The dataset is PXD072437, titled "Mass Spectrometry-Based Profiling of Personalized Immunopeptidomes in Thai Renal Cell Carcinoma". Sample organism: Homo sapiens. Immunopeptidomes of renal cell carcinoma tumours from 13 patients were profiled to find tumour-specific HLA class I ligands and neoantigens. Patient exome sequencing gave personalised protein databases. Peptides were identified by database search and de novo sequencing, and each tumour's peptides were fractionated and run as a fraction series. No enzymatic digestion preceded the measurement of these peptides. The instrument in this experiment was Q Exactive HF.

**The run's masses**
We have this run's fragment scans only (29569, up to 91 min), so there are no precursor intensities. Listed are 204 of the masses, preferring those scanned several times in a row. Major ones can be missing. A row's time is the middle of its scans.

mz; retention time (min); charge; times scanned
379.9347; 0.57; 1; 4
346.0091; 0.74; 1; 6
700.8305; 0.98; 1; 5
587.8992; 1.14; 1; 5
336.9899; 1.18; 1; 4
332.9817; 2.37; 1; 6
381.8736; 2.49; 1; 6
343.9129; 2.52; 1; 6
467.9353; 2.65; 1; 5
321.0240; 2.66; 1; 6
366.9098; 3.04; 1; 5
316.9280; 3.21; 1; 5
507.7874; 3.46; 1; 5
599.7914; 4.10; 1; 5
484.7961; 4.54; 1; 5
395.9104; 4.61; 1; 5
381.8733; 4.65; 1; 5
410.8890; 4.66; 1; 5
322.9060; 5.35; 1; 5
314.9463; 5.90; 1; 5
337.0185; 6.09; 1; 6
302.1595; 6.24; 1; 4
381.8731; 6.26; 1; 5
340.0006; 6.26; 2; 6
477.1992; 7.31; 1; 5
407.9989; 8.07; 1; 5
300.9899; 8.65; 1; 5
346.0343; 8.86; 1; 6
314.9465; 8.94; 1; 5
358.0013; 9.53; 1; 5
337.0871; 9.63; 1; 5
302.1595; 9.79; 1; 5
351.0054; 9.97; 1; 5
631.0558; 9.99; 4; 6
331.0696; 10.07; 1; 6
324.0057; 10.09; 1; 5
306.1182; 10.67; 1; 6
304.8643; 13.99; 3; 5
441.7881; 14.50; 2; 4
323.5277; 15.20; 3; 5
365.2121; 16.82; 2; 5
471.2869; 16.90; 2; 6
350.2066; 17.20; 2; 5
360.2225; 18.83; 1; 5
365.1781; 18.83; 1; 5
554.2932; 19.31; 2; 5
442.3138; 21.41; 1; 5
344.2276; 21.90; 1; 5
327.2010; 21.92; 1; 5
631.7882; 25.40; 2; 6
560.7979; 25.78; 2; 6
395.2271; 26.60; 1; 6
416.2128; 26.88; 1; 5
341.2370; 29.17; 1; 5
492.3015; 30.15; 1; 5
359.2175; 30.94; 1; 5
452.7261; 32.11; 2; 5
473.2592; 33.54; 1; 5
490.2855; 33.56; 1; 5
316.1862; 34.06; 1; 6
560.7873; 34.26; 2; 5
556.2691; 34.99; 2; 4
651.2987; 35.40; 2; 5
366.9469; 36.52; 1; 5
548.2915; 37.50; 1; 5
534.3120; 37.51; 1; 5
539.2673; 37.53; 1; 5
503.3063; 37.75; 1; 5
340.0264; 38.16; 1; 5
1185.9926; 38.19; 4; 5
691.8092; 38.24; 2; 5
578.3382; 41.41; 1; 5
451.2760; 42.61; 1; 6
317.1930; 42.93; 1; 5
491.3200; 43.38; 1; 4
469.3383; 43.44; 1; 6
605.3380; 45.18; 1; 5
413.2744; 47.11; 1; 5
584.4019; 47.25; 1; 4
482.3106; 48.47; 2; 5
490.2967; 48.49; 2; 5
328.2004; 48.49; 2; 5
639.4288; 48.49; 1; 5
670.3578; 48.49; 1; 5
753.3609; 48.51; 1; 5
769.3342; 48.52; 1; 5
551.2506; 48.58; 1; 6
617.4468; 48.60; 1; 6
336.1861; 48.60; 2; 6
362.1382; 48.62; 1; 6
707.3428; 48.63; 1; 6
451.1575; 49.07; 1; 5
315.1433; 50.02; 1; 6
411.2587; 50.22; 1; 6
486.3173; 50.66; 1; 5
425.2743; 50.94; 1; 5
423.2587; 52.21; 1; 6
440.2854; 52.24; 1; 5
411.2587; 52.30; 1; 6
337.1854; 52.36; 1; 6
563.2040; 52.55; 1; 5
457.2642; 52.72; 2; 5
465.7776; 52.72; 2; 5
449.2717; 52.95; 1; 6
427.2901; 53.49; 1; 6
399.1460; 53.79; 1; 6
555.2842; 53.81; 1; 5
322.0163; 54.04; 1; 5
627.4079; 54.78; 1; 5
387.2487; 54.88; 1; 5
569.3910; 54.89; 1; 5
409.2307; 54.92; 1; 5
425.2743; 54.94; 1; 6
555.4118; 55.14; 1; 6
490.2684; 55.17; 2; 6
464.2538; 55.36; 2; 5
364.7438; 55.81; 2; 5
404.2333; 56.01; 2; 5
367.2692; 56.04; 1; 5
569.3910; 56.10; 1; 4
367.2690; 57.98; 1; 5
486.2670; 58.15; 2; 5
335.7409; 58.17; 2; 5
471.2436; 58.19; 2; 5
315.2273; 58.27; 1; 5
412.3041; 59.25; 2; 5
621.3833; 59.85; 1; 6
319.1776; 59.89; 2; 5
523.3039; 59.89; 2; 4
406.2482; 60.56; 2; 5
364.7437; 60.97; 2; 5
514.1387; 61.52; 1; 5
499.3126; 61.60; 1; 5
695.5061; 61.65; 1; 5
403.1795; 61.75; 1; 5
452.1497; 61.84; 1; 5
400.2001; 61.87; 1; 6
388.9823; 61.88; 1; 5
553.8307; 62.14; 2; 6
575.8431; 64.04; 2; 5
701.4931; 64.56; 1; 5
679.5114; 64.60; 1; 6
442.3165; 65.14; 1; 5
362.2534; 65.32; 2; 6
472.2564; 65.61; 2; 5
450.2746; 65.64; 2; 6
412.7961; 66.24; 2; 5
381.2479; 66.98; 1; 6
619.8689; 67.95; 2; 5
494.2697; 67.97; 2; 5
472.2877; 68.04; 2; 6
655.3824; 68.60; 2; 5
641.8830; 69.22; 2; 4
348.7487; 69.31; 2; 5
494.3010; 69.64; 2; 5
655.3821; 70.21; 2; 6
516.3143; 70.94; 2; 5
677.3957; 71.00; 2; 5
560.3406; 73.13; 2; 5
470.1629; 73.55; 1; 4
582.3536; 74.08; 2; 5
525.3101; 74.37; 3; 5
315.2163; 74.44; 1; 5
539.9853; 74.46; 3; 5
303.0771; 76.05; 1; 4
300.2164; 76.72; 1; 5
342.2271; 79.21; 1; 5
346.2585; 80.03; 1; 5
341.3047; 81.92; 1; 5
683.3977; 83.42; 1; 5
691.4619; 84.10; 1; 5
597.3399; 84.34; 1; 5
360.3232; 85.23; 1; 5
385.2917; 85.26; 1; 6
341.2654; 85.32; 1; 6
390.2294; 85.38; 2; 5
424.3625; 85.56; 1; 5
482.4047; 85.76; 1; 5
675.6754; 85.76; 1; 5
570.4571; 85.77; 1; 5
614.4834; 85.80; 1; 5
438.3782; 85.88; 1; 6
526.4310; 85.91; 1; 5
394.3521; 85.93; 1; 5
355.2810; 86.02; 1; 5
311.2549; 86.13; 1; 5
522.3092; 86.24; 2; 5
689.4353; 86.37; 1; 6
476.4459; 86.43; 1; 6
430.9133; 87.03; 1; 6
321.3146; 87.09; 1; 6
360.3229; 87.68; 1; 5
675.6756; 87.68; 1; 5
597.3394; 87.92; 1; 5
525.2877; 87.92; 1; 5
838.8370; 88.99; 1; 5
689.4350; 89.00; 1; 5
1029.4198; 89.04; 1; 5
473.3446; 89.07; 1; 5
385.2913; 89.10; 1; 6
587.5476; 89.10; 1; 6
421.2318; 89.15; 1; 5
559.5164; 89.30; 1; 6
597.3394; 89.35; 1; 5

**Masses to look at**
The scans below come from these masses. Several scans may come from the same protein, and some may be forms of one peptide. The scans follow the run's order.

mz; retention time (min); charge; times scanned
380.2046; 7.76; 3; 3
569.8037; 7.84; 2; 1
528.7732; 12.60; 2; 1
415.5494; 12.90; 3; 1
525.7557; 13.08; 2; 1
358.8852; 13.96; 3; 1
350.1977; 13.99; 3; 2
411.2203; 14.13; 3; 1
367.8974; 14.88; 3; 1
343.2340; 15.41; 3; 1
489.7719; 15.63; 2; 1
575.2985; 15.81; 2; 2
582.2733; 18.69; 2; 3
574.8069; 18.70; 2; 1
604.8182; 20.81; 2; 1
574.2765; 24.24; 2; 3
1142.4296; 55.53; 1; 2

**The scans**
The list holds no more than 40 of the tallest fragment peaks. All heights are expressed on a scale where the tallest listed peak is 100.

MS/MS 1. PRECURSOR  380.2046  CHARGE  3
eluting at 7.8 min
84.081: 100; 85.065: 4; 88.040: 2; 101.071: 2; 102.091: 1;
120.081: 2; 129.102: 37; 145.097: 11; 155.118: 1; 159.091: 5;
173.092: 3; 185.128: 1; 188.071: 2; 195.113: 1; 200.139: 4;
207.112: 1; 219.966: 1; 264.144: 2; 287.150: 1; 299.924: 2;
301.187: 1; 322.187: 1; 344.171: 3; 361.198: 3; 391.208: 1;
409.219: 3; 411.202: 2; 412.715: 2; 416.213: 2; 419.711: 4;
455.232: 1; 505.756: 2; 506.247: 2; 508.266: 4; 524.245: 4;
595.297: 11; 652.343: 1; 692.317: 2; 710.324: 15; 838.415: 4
Proposed peptides:
  KTAKDSFRW (near certain)
From: C-type lectin domain family 18 member A (CLEC18A, A5D8T8) (or a close relative)
Assigned peaks:
361.198	y2
508.266	y3
595.297	y4
710.324	y5
838.415	y6
419.711	y6^2
455.232	y7^2
505.756	y8^2
301.187	b3
344.171	y2-NH3
692.317	y5-H2O
411.202	y6-NH3^2
264.144	b5-NH3^2
391.208	internal SFR
416.213	internal TAKD
84.081	immonium K-NH3
88.040	immonium D
120.081	immonium F
159.091	immonium W

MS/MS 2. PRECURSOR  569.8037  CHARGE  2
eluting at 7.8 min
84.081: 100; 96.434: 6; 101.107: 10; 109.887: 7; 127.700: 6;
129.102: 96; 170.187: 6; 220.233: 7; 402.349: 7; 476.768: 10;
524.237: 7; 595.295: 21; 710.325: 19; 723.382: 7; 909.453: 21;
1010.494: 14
Proposed peptides:
  KTAKDSFRW (near certain)
From: C-type lectin domain family 18 member A (CLEC18A, A5D8T8) (or a close relative)
Assigned peaks:
595.295	y4
710.325	y5
909.453	y7
1010.494	y8
101.107	a1
84.081	immonium K-NH3

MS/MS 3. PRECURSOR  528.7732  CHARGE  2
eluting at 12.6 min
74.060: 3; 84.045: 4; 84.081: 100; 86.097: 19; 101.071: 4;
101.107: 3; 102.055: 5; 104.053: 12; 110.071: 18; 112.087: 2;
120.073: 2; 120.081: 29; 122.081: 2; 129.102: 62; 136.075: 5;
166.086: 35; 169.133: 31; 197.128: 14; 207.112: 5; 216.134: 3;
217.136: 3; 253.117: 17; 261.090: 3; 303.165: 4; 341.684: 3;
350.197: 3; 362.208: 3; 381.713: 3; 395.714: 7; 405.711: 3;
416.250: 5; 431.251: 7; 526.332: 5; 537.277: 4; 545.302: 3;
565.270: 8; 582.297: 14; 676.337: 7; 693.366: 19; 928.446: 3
Proposed peptides:
  KSSKIMESF (near certain)
From: Sodium/potassium-transporting ATPase subunit alpha-1 (ATP1A1, P05023) (or a close relative)
Assigned peaks:
166.086	y1
253.117	y2
928.446	y8
216.134	b2
303.165	b3
526.332	b5-H2O
101.107	a1
416.250	internal SSKI
84.045	immonium E-H2O
84.081	immonium K-NH3
86.097	immonium L/I
102.055	immonium E
104.053	immonium M
120.081	immonium F

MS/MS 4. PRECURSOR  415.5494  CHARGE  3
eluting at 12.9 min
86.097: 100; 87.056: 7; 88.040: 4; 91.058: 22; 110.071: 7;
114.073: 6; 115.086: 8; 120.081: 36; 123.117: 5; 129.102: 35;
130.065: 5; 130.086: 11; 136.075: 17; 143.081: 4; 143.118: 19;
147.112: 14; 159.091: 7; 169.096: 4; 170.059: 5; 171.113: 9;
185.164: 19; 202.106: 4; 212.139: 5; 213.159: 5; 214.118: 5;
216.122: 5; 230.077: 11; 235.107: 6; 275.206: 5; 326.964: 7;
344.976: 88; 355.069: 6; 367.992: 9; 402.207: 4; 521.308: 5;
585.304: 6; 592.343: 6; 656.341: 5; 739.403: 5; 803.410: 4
Proposed peptides:
  IVNDFAYM[Oxidation]KK (near certain)
From: Transmembrane emp24 domain-containing protein 10 (TMED10, P49755)
Assigned peaks:
147.112	y1
275.206	y2
585.304	y4
656.341	y5
803.410	y6
402.207	y6^2
213.159	b2
129.102	y1-H2O
130.086	y1-NH3
521.308	y4-CH4SO
592.343	y5-CH4SO
185.164	a2
214.118	internal VN
230.077	internal ND
235.107	internal AY
86.097	immonium L/I
87.056	immonium N
88.040	immonium D
120.081	immonium F
136.075	immonium Y

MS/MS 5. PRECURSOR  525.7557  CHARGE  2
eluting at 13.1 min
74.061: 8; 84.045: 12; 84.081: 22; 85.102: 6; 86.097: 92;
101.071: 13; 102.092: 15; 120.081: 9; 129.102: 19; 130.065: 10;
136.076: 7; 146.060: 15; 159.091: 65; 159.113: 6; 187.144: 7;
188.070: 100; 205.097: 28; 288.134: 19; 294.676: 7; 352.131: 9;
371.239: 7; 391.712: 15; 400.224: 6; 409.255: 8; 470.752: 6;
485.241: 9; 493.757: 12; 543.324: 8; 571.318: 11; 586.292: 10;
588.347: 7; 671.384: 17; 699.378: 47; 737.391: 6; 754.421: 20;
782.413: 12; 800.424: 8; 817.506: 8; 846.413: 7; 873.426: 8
Proposed peptides:
  ITREAQM[Oxidation]W (near certain)
From: Cyclin-I (CCNI, Q14094)
Assigned peaks:
205.097	y1
352.131	y2
371.239	b3
571.318	b5
699.378	b6
846.413	b7
288.134	y2-CH4SO
782.413	b7-CH4SO
187.144	a2
543.324	a5
671.384	a6
493.757	prec-CH4SO^2
74.061	immonium T
84.045	immonium E-H2O
86.097	immonium L/I
101.071	immonium Q
159.091	immonium W

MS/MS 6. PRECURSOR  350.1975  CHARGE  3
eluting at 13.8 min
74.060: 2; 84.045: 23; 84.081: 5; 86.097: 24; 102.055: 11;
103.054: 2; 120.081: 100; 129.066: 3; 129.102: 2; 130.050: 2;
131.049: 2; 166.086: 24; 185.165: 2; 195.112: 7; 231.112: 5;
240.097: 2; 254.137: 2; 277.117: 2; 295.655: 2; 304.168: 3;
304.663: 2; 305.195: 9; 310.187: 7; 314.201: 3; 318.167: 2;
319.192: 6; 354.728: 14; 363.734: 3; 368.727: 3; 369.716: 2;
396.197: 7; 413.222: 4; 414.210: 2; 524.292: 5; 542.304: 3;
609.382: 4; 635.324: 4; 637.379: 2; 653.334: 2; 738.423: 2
Proposed peptides:
  EQRKIVEF (very likely)
From: Sodium/potassium-transporting ATPase subunit alpha-1 (ATP1A1, P05023)
Assigned peaks:
166.086	y1
414.210	b3
542.304	b4
277.117	y2-H2O
240.097	b2-H2O
396.197	b3-H2O
524.292	b4-H2O
637.379	b5-H2O
319.192	b5-H2O^2
368.727	b6-H2O^2
102.055	a1
84.045	immonium E-H2O
84.081	immonium K-NH3
86.097	immonium L/I
120.081	immonium F

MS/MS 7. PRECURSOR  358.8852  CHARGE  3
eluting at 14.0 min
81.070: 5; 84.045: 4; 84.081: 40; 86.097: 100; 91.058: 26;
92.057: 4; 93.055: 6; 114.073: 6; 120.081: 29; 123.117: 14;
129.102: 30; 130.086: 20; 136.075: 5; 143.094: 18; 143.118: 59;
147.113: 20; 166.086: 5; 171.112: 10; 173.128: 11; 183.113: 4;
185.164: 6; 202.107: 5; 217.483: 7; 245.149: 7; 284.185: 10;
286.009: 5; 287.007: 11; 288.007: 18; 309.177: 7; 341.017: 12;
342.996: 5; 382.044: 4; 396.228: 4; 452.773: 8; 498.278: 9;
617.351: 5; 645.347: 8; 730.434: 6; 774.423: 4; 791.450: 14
Proposed peptides:
  AVLNNRFIK (very likely)
From: RNA-binding protein 26 (RBM26, Q5T8P6)
Assigned peaks:
147.113	y1
791.450	y6
396.228	y6^2
452.773	y7^2
171.112	b2
129.102	y1-H2O
130.086	y1-NH3
774.423	y6-NH3
143.118	a2
498.278	internal LNNR
84.081	immonium K-NH3
86.097	immonium L/I
120.081	immonium F

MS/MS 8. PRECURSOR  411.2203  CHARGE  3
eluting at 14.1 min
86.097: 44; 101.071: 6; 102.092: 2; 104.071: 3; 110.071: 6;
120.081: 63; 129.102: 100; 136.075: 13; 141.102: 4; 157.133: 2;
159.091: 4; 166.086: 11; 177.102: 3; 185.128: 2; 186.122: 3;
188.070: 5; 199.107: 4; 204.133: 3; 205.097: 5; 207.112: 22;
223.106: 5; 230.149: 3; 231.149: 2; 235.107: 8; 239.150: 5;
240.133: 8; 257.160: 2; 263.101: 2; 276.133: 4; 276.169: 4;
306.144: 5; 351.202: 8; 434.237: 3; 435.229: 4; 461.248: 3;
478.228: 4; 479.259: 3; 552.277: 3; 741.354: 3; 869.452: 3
Proposed peptides:
  KSFKDFQKGF (near certain)
From: PALM2-AKAP2 fusion protein (PALM2AKAP2, Q9Y2D5)
Assigned peaks:
166.086	y1
223.106	y2
351.202	y3
479.259	y4
240.133	y4^2
741.354	y6
869.452	y7
435.229	y7^2
552.277	y9^2
205.097	y2-H2O
461.248	y4-H2O
199.107	b2-NH3
478.228	internal SFKD
101.071	immonium Q
120.081	immonium F

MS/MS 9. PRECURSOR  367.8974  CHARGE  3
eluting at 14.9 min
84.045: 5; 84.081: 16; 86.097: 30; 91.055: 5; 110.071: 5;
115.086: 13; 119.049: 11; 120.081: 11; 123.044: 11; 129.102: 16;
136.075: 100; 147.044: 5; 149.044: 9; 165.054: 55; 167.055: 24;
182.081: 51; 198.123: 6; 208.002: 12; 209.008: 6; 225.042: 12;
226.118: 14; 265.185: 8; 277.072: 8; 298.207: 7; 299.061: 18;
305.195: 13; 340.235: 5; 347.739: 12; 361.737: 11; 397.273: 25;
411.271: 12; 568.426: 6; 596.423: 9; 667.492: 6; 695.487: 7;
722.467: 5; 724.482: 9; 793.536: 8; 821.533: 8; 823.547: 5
Proposed peptides:
  PQKVRLVVY (near certain)
From: InaD-like protein (PATJ, Q8NI35)
Assigned peaks:
182.081	y1
226.118	b2
305.195	b5^2
722.467	b6
361.737	b6^2
821.533	b7
411.271	b7^2
198.123	a2
793.536	a7
84.045	immonium Q-NH3
84.081	immonium K-NH3
86.097	immonium L/I
136.075	immonium Y

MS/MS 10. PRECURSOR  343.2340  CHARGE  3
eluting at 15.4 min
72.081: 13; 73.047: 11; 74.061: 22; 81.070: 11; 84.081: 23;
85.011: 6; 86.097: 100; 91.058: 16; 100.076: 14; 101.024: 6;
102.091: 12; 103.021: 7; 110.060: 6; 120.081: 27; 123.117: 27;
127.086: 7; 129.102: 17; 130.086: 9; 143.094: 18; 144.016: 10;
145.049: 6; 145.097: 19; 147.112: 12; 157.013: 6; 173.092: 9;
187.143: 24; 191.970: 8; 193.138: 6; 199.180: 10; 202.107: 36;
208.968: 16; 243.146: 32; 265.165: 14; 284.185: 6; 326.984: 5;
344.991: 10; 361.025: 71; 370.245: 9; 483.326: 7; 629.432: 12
Proposed peptides:
  ATLIGKAIIK (very likely)
From: Vacuole membrane protein 1 (VMP1, Q96GC9)
Assigned peaks:
147.112	y1
74.061	y1^2
187.143	y3^2
629.432	y6
173.092	b2
129.102	y1-H2O
130.086	y1-NH3
145.097	a2
370.245	internal IGKA
84.081	immonium K-NH3
86.097	immonium L/I

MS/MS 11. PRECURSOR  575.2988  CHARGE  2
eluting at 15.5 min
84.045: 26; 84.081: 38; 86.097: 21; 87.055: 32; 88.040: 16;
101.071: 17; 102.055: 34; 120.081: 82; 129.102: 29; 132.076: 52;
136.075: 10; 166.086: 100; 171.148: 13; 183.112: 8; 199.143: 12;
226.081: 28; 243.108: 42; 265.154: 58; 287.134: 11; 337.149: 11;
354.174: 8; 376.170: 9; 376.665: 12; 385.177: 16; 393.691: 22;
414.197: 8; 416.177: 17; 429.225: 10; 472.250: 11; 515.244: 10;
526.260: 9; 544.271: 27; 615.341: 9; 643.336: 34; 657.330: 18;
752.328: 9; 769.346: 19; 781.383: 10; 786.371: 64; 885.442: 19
Proposed peptides:
  NQKTGQEVVF (near certain)
From: Dolichyl-diphosphooligosaccharide--protein glycosyltransferase subunit 2 (RPN2, P04844)
Assigned peaks:
166.086	y1
265.154	y2
243.108	b2
472.250	b4
657.330	b6
786.371	b7
393.691	b7^2
885.442	b8
226.081	b2-NH3
354.174	b3-NH3
769.346	b7-NH3
385.177	b7-NH3^2
87.055	a1
171.148	internal VV-CO
199.143	internal VV
287.134	internal TGQ
414.197	internal GQEV
416.177	internal TGQE
84.045	immonium E-H2O
84.081	immonium K-NH3
101.071	immonium Q
102.055	immonium E
120.081	immonium F

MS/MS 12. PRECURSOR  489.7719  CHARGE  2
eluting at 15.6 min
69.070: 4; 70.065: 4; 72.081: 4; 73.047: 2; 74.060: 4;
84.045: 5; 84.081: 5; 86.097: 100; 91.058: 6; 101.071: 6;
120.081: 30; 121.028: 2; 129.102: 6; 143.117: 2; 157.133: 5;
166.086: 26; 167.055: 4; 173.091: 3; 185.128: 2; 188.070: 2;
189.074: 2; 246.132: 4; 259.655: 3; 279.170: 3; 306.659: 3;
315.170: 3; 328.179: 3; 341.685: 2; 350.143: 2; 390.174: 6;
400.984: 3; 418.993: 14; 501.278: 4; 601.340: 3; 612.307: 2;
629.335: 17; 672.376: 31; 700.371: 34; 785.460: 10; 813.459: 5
Proposed peptides:
  ATRTAQAIF (near certain)
From: Integrin alpha-V (ITGAV, P06756)
Assigned peaks:
166.086	y1
279.170	y2
173.091	b2
501.278	b5
629.335	b6
315.170	b6^2
700.371	b7
813.459	b8
612.307	b6-NH3
306.659	b6-NH3^2
341.685	b7-H2O^2
601.340	a6
672.376	a7
785.460	a8
157.133	internal AI-CO
185.128	internal AI
74.060	immonium T
84.045	immonium Q-NH3
86.097	immonium L/I
101.071	immonium Q
120.081	immonium F

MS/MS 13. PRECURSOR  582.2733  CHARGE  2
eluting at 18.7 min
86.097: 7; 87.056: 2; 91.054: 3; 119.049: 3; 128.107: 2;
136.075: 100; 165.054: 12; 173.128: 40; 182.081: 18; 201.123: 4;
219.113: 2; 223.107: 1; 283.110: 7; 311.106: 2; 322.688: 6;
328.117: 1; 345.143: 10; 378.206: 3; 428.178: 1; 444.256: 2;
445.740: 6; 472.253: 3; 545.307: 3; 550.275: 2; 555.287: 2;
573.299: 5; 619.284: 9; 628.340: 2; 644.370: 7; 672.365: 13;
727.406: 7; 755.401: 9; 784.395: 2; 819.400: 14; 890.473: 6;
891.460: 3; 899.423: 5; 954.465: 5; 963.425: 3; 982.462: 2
Proposed peptides:
  SIDRTVM[Oxidation]YY (near certain)
From: Amino acid transporter heavy chain SLC3A1 (SLC3A1, Q07837)
Assigned peaks:
182.081	y1
345.143	y2
963.425	y7
201.123	b2
472.253	b4
573.299	b5
672.365	b6
819.400	b7
982.462	b8
428.178	y3-CH4SO
784.395	y6-CH4SO
899.423	y7-CH4SO
555.287	b5-H2O
755.401	b7-CH4SO
173.128	a2
444.256	a4
545.307	a5
644.370	a6
954.465	a8
550.275	prec-CH4SO^2
283.110	internal M[Oxidation]Y-CO
311.106	internal M[Oxidation]Y
86.097	immonium L/I
136.075	immonium Y

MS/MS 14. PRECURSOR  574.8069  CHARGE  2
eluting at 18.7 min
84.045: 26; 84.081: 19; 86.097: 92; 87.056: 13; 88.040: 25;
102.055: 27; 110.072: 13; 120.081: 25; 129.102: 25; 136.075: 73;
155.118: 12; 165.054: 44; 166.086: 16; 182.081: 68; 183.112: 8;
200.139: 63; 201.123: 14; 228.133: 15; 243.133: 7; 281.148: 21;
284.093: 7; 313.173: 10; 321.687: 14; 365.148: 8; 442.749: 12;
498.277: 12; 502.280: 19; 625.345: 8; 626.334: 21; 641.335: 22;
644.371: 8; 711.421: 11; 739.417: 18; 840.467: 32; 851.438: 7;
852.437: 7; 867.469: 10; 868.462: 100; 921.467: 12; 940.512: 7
Proposed peptides:
  NINRQLEVY (near certain)
From: Eukaryotic translation initiation factor 3 subunit L (EIF3L, Q9Y262)
Assigned peaks:
182.081	y1
281.148	y2
921.467	y7
228.133	b2
498.277	b4
626.334	b5
739.417	b6
868.462	b7
851.438	b7-NH3
87.056	a1
200.139	a2
711.421	a6
840.467	a7
243.133	internal LE
84.045	immonium E-H2O
86.097	immonium L/I
102.055	immonium E
136.075	immonium Y
852.437	b7-NH3 iso1

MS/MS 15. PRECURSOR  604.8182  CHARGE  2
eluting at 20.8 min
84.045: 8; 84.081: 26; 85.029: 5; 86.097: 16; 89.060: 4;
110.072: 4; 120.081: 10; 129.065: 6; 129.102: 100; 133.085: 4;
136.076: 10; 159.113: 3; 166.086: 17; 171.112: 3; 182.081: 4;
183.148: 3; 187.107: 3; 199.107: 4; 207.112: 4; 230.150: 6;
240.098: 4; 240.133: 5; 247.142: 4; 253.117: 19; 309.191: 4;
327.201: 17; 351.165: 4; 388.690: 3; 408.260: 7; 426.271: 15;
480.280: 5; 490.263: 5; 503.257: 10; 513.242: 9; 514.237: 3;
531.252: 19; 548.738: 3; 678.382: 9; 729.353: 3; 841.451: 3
Proposed peptides:
  [Gln->pyro-Glu]-QQKYPTKVSF (near certain)
From: InaD-like protein (PATJ, Q8NI35)
Assigned peaks:
166.086	y1
253.117	y2
480.280	y4
678.382	y6
841.451	y7
240.098	b2
531.252	b4
729.353	b6
351.165	b3-NH3
513.242	b4-H2O
84.045	a1
503.257	a4
309.191	internal PTK-H2O
327.201	internal PTK
426.271	internal PTKV
490.263	internal KYPT
84.081	immonium K-NH3
120.081	immonium F
136.076	immonium Y

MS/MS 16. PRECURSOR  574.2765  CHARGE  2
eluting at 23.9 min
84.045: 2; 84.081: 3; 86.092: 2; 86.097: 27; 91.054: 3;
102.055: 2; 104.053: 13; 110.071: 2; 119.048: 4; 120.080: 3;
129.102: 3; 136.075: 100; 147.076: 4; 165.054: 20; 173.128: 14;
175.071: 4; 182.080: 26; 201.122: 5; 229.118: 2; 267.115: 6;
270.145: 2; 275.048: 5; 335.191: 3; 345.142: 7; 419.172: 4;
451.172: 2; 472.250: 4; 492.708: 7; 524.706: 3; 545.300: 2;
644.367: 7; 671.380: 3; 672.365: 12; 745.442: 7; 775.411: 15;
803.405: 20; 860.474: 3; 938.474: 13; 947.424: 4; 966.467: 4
Against scan 13, this peptide measures about 15.99 Da lighter. Recurring here: scan 13's b2, b4, b6, y1 and y2. Shifted by that mass: that scan's b7 to 803.405, b8 to 966.467, y7 to 947.424.
Proposed peptides:
  SIDRTVMYY (near certain)
From: Amino acid transporter heavy chain SLC3A1 (SLC3A1, Q07837)
Assigned peaks:
182.080	y1
345.142	y2
947.424	y7
201.122	b2
472.250	b4
672.365	b6
803.405	b7
966.467	b8
173.128	a2
644.367	a6
775.411	a7
938.474	a8
229.118	internal ID
86.097	immonium L/I
104.053	immonium M
136.075	immonium Y

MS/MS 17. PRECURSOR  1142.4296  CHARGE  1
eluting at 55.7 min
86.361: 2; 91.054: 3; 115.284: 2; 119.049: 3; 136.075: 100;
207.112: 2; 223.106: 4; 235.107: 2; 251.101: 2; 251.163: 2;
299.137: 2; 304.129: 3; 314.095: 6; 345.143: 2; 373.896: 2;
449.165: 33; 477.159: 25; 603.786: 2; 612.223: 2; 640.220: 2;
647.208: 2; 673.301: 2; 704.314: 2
Proposed peptides:
  [Gln->pyro-Glu]-QSDYYASYY (near certain)
From: Protein transport protein Sec16A (SEC16A, O15027)
Assigned peaks:
345.143	y2
314.095	b3
477.159	b4
640.220	b5
449.165	a4
207.112	internal YA-CO
223.106	internal SY-CO
235.107	internal YA
251.101	internal SY
136.075	immonium Y

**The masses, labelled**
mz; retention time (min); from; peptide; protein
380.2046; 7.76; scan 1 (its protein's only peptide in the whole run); KTAKDSFRW; CLEC18A (or a close relative) (rests on one peptide)
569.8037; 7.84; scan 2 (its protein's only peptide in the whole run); KTAKDSFRW; CLEC18A (or a close relative) (rests on one peptide)
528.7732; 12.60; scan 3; KSSKIMESF; ATP1A1 (or a close relative)
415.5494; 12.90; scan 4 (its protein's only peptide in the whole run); IVNDFAYM[Oxidation]KK; TMED10 (rests on one peptide)
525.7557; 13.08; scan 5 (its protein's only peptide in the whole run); ITREAQM[Oxidation]W; CCNI (rests on one peptide)
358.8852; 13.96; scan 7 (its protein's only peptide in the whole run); AVLNNRFIK; RBM26 (rests on one peptide)
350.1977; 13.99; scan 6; EQRKIVEF; ATP1A1
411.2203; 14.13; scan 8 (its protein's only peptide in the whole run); KSFKDFQKGF; PALM2AKAP2 (rests on one peptide)
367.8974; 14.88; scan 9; PQKVRLVVY; PATJ
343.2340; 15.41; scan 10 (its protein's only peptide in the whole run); ATLIGKAIIK; VMP1 (rests on one peptide)
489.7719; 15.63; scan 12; ATRTAQAIF; ITGAV
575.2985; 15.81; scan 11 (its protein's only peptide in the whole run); NQKTGQEVVF; RPN2 (rests on one peptide)
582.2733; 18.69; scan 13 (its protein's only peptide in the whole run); SIDRTVM[Oxidation]YY; SLC3A1 (rests on one peptide)
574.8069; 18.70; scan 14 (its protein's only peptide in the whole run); NINRQLEVY; EIF3L (rests on one peptide)
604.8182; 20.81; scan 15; [Gln->pyro-Glu]-QQKYPTKVSF; PATJ
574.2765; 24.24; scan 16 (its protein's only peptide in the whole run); SIDRTVMYY; SLC3A1 (rests on one peptide)
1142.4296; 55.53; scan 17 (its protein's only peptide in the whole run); [Gln->pyro-Glu]-QSDYYASYY; SEC16A (rests on one peptide)

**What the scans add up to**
- Scans 3 and 6: 2 peptides of Sodium/potassium-transporting ATPase subunit alpha-1 (ATP1A1, P05023). These scans cover residues 153-161 and 909-916 of its 1023 residues. 1 of the peptides could also come from a close relative.
- Scans 9 and 15: 2 peptides of InaD-like protein (PATJ, Q8NI35). These scans cover residues 1382-1391 and 1509-1517 of its 1801 residues.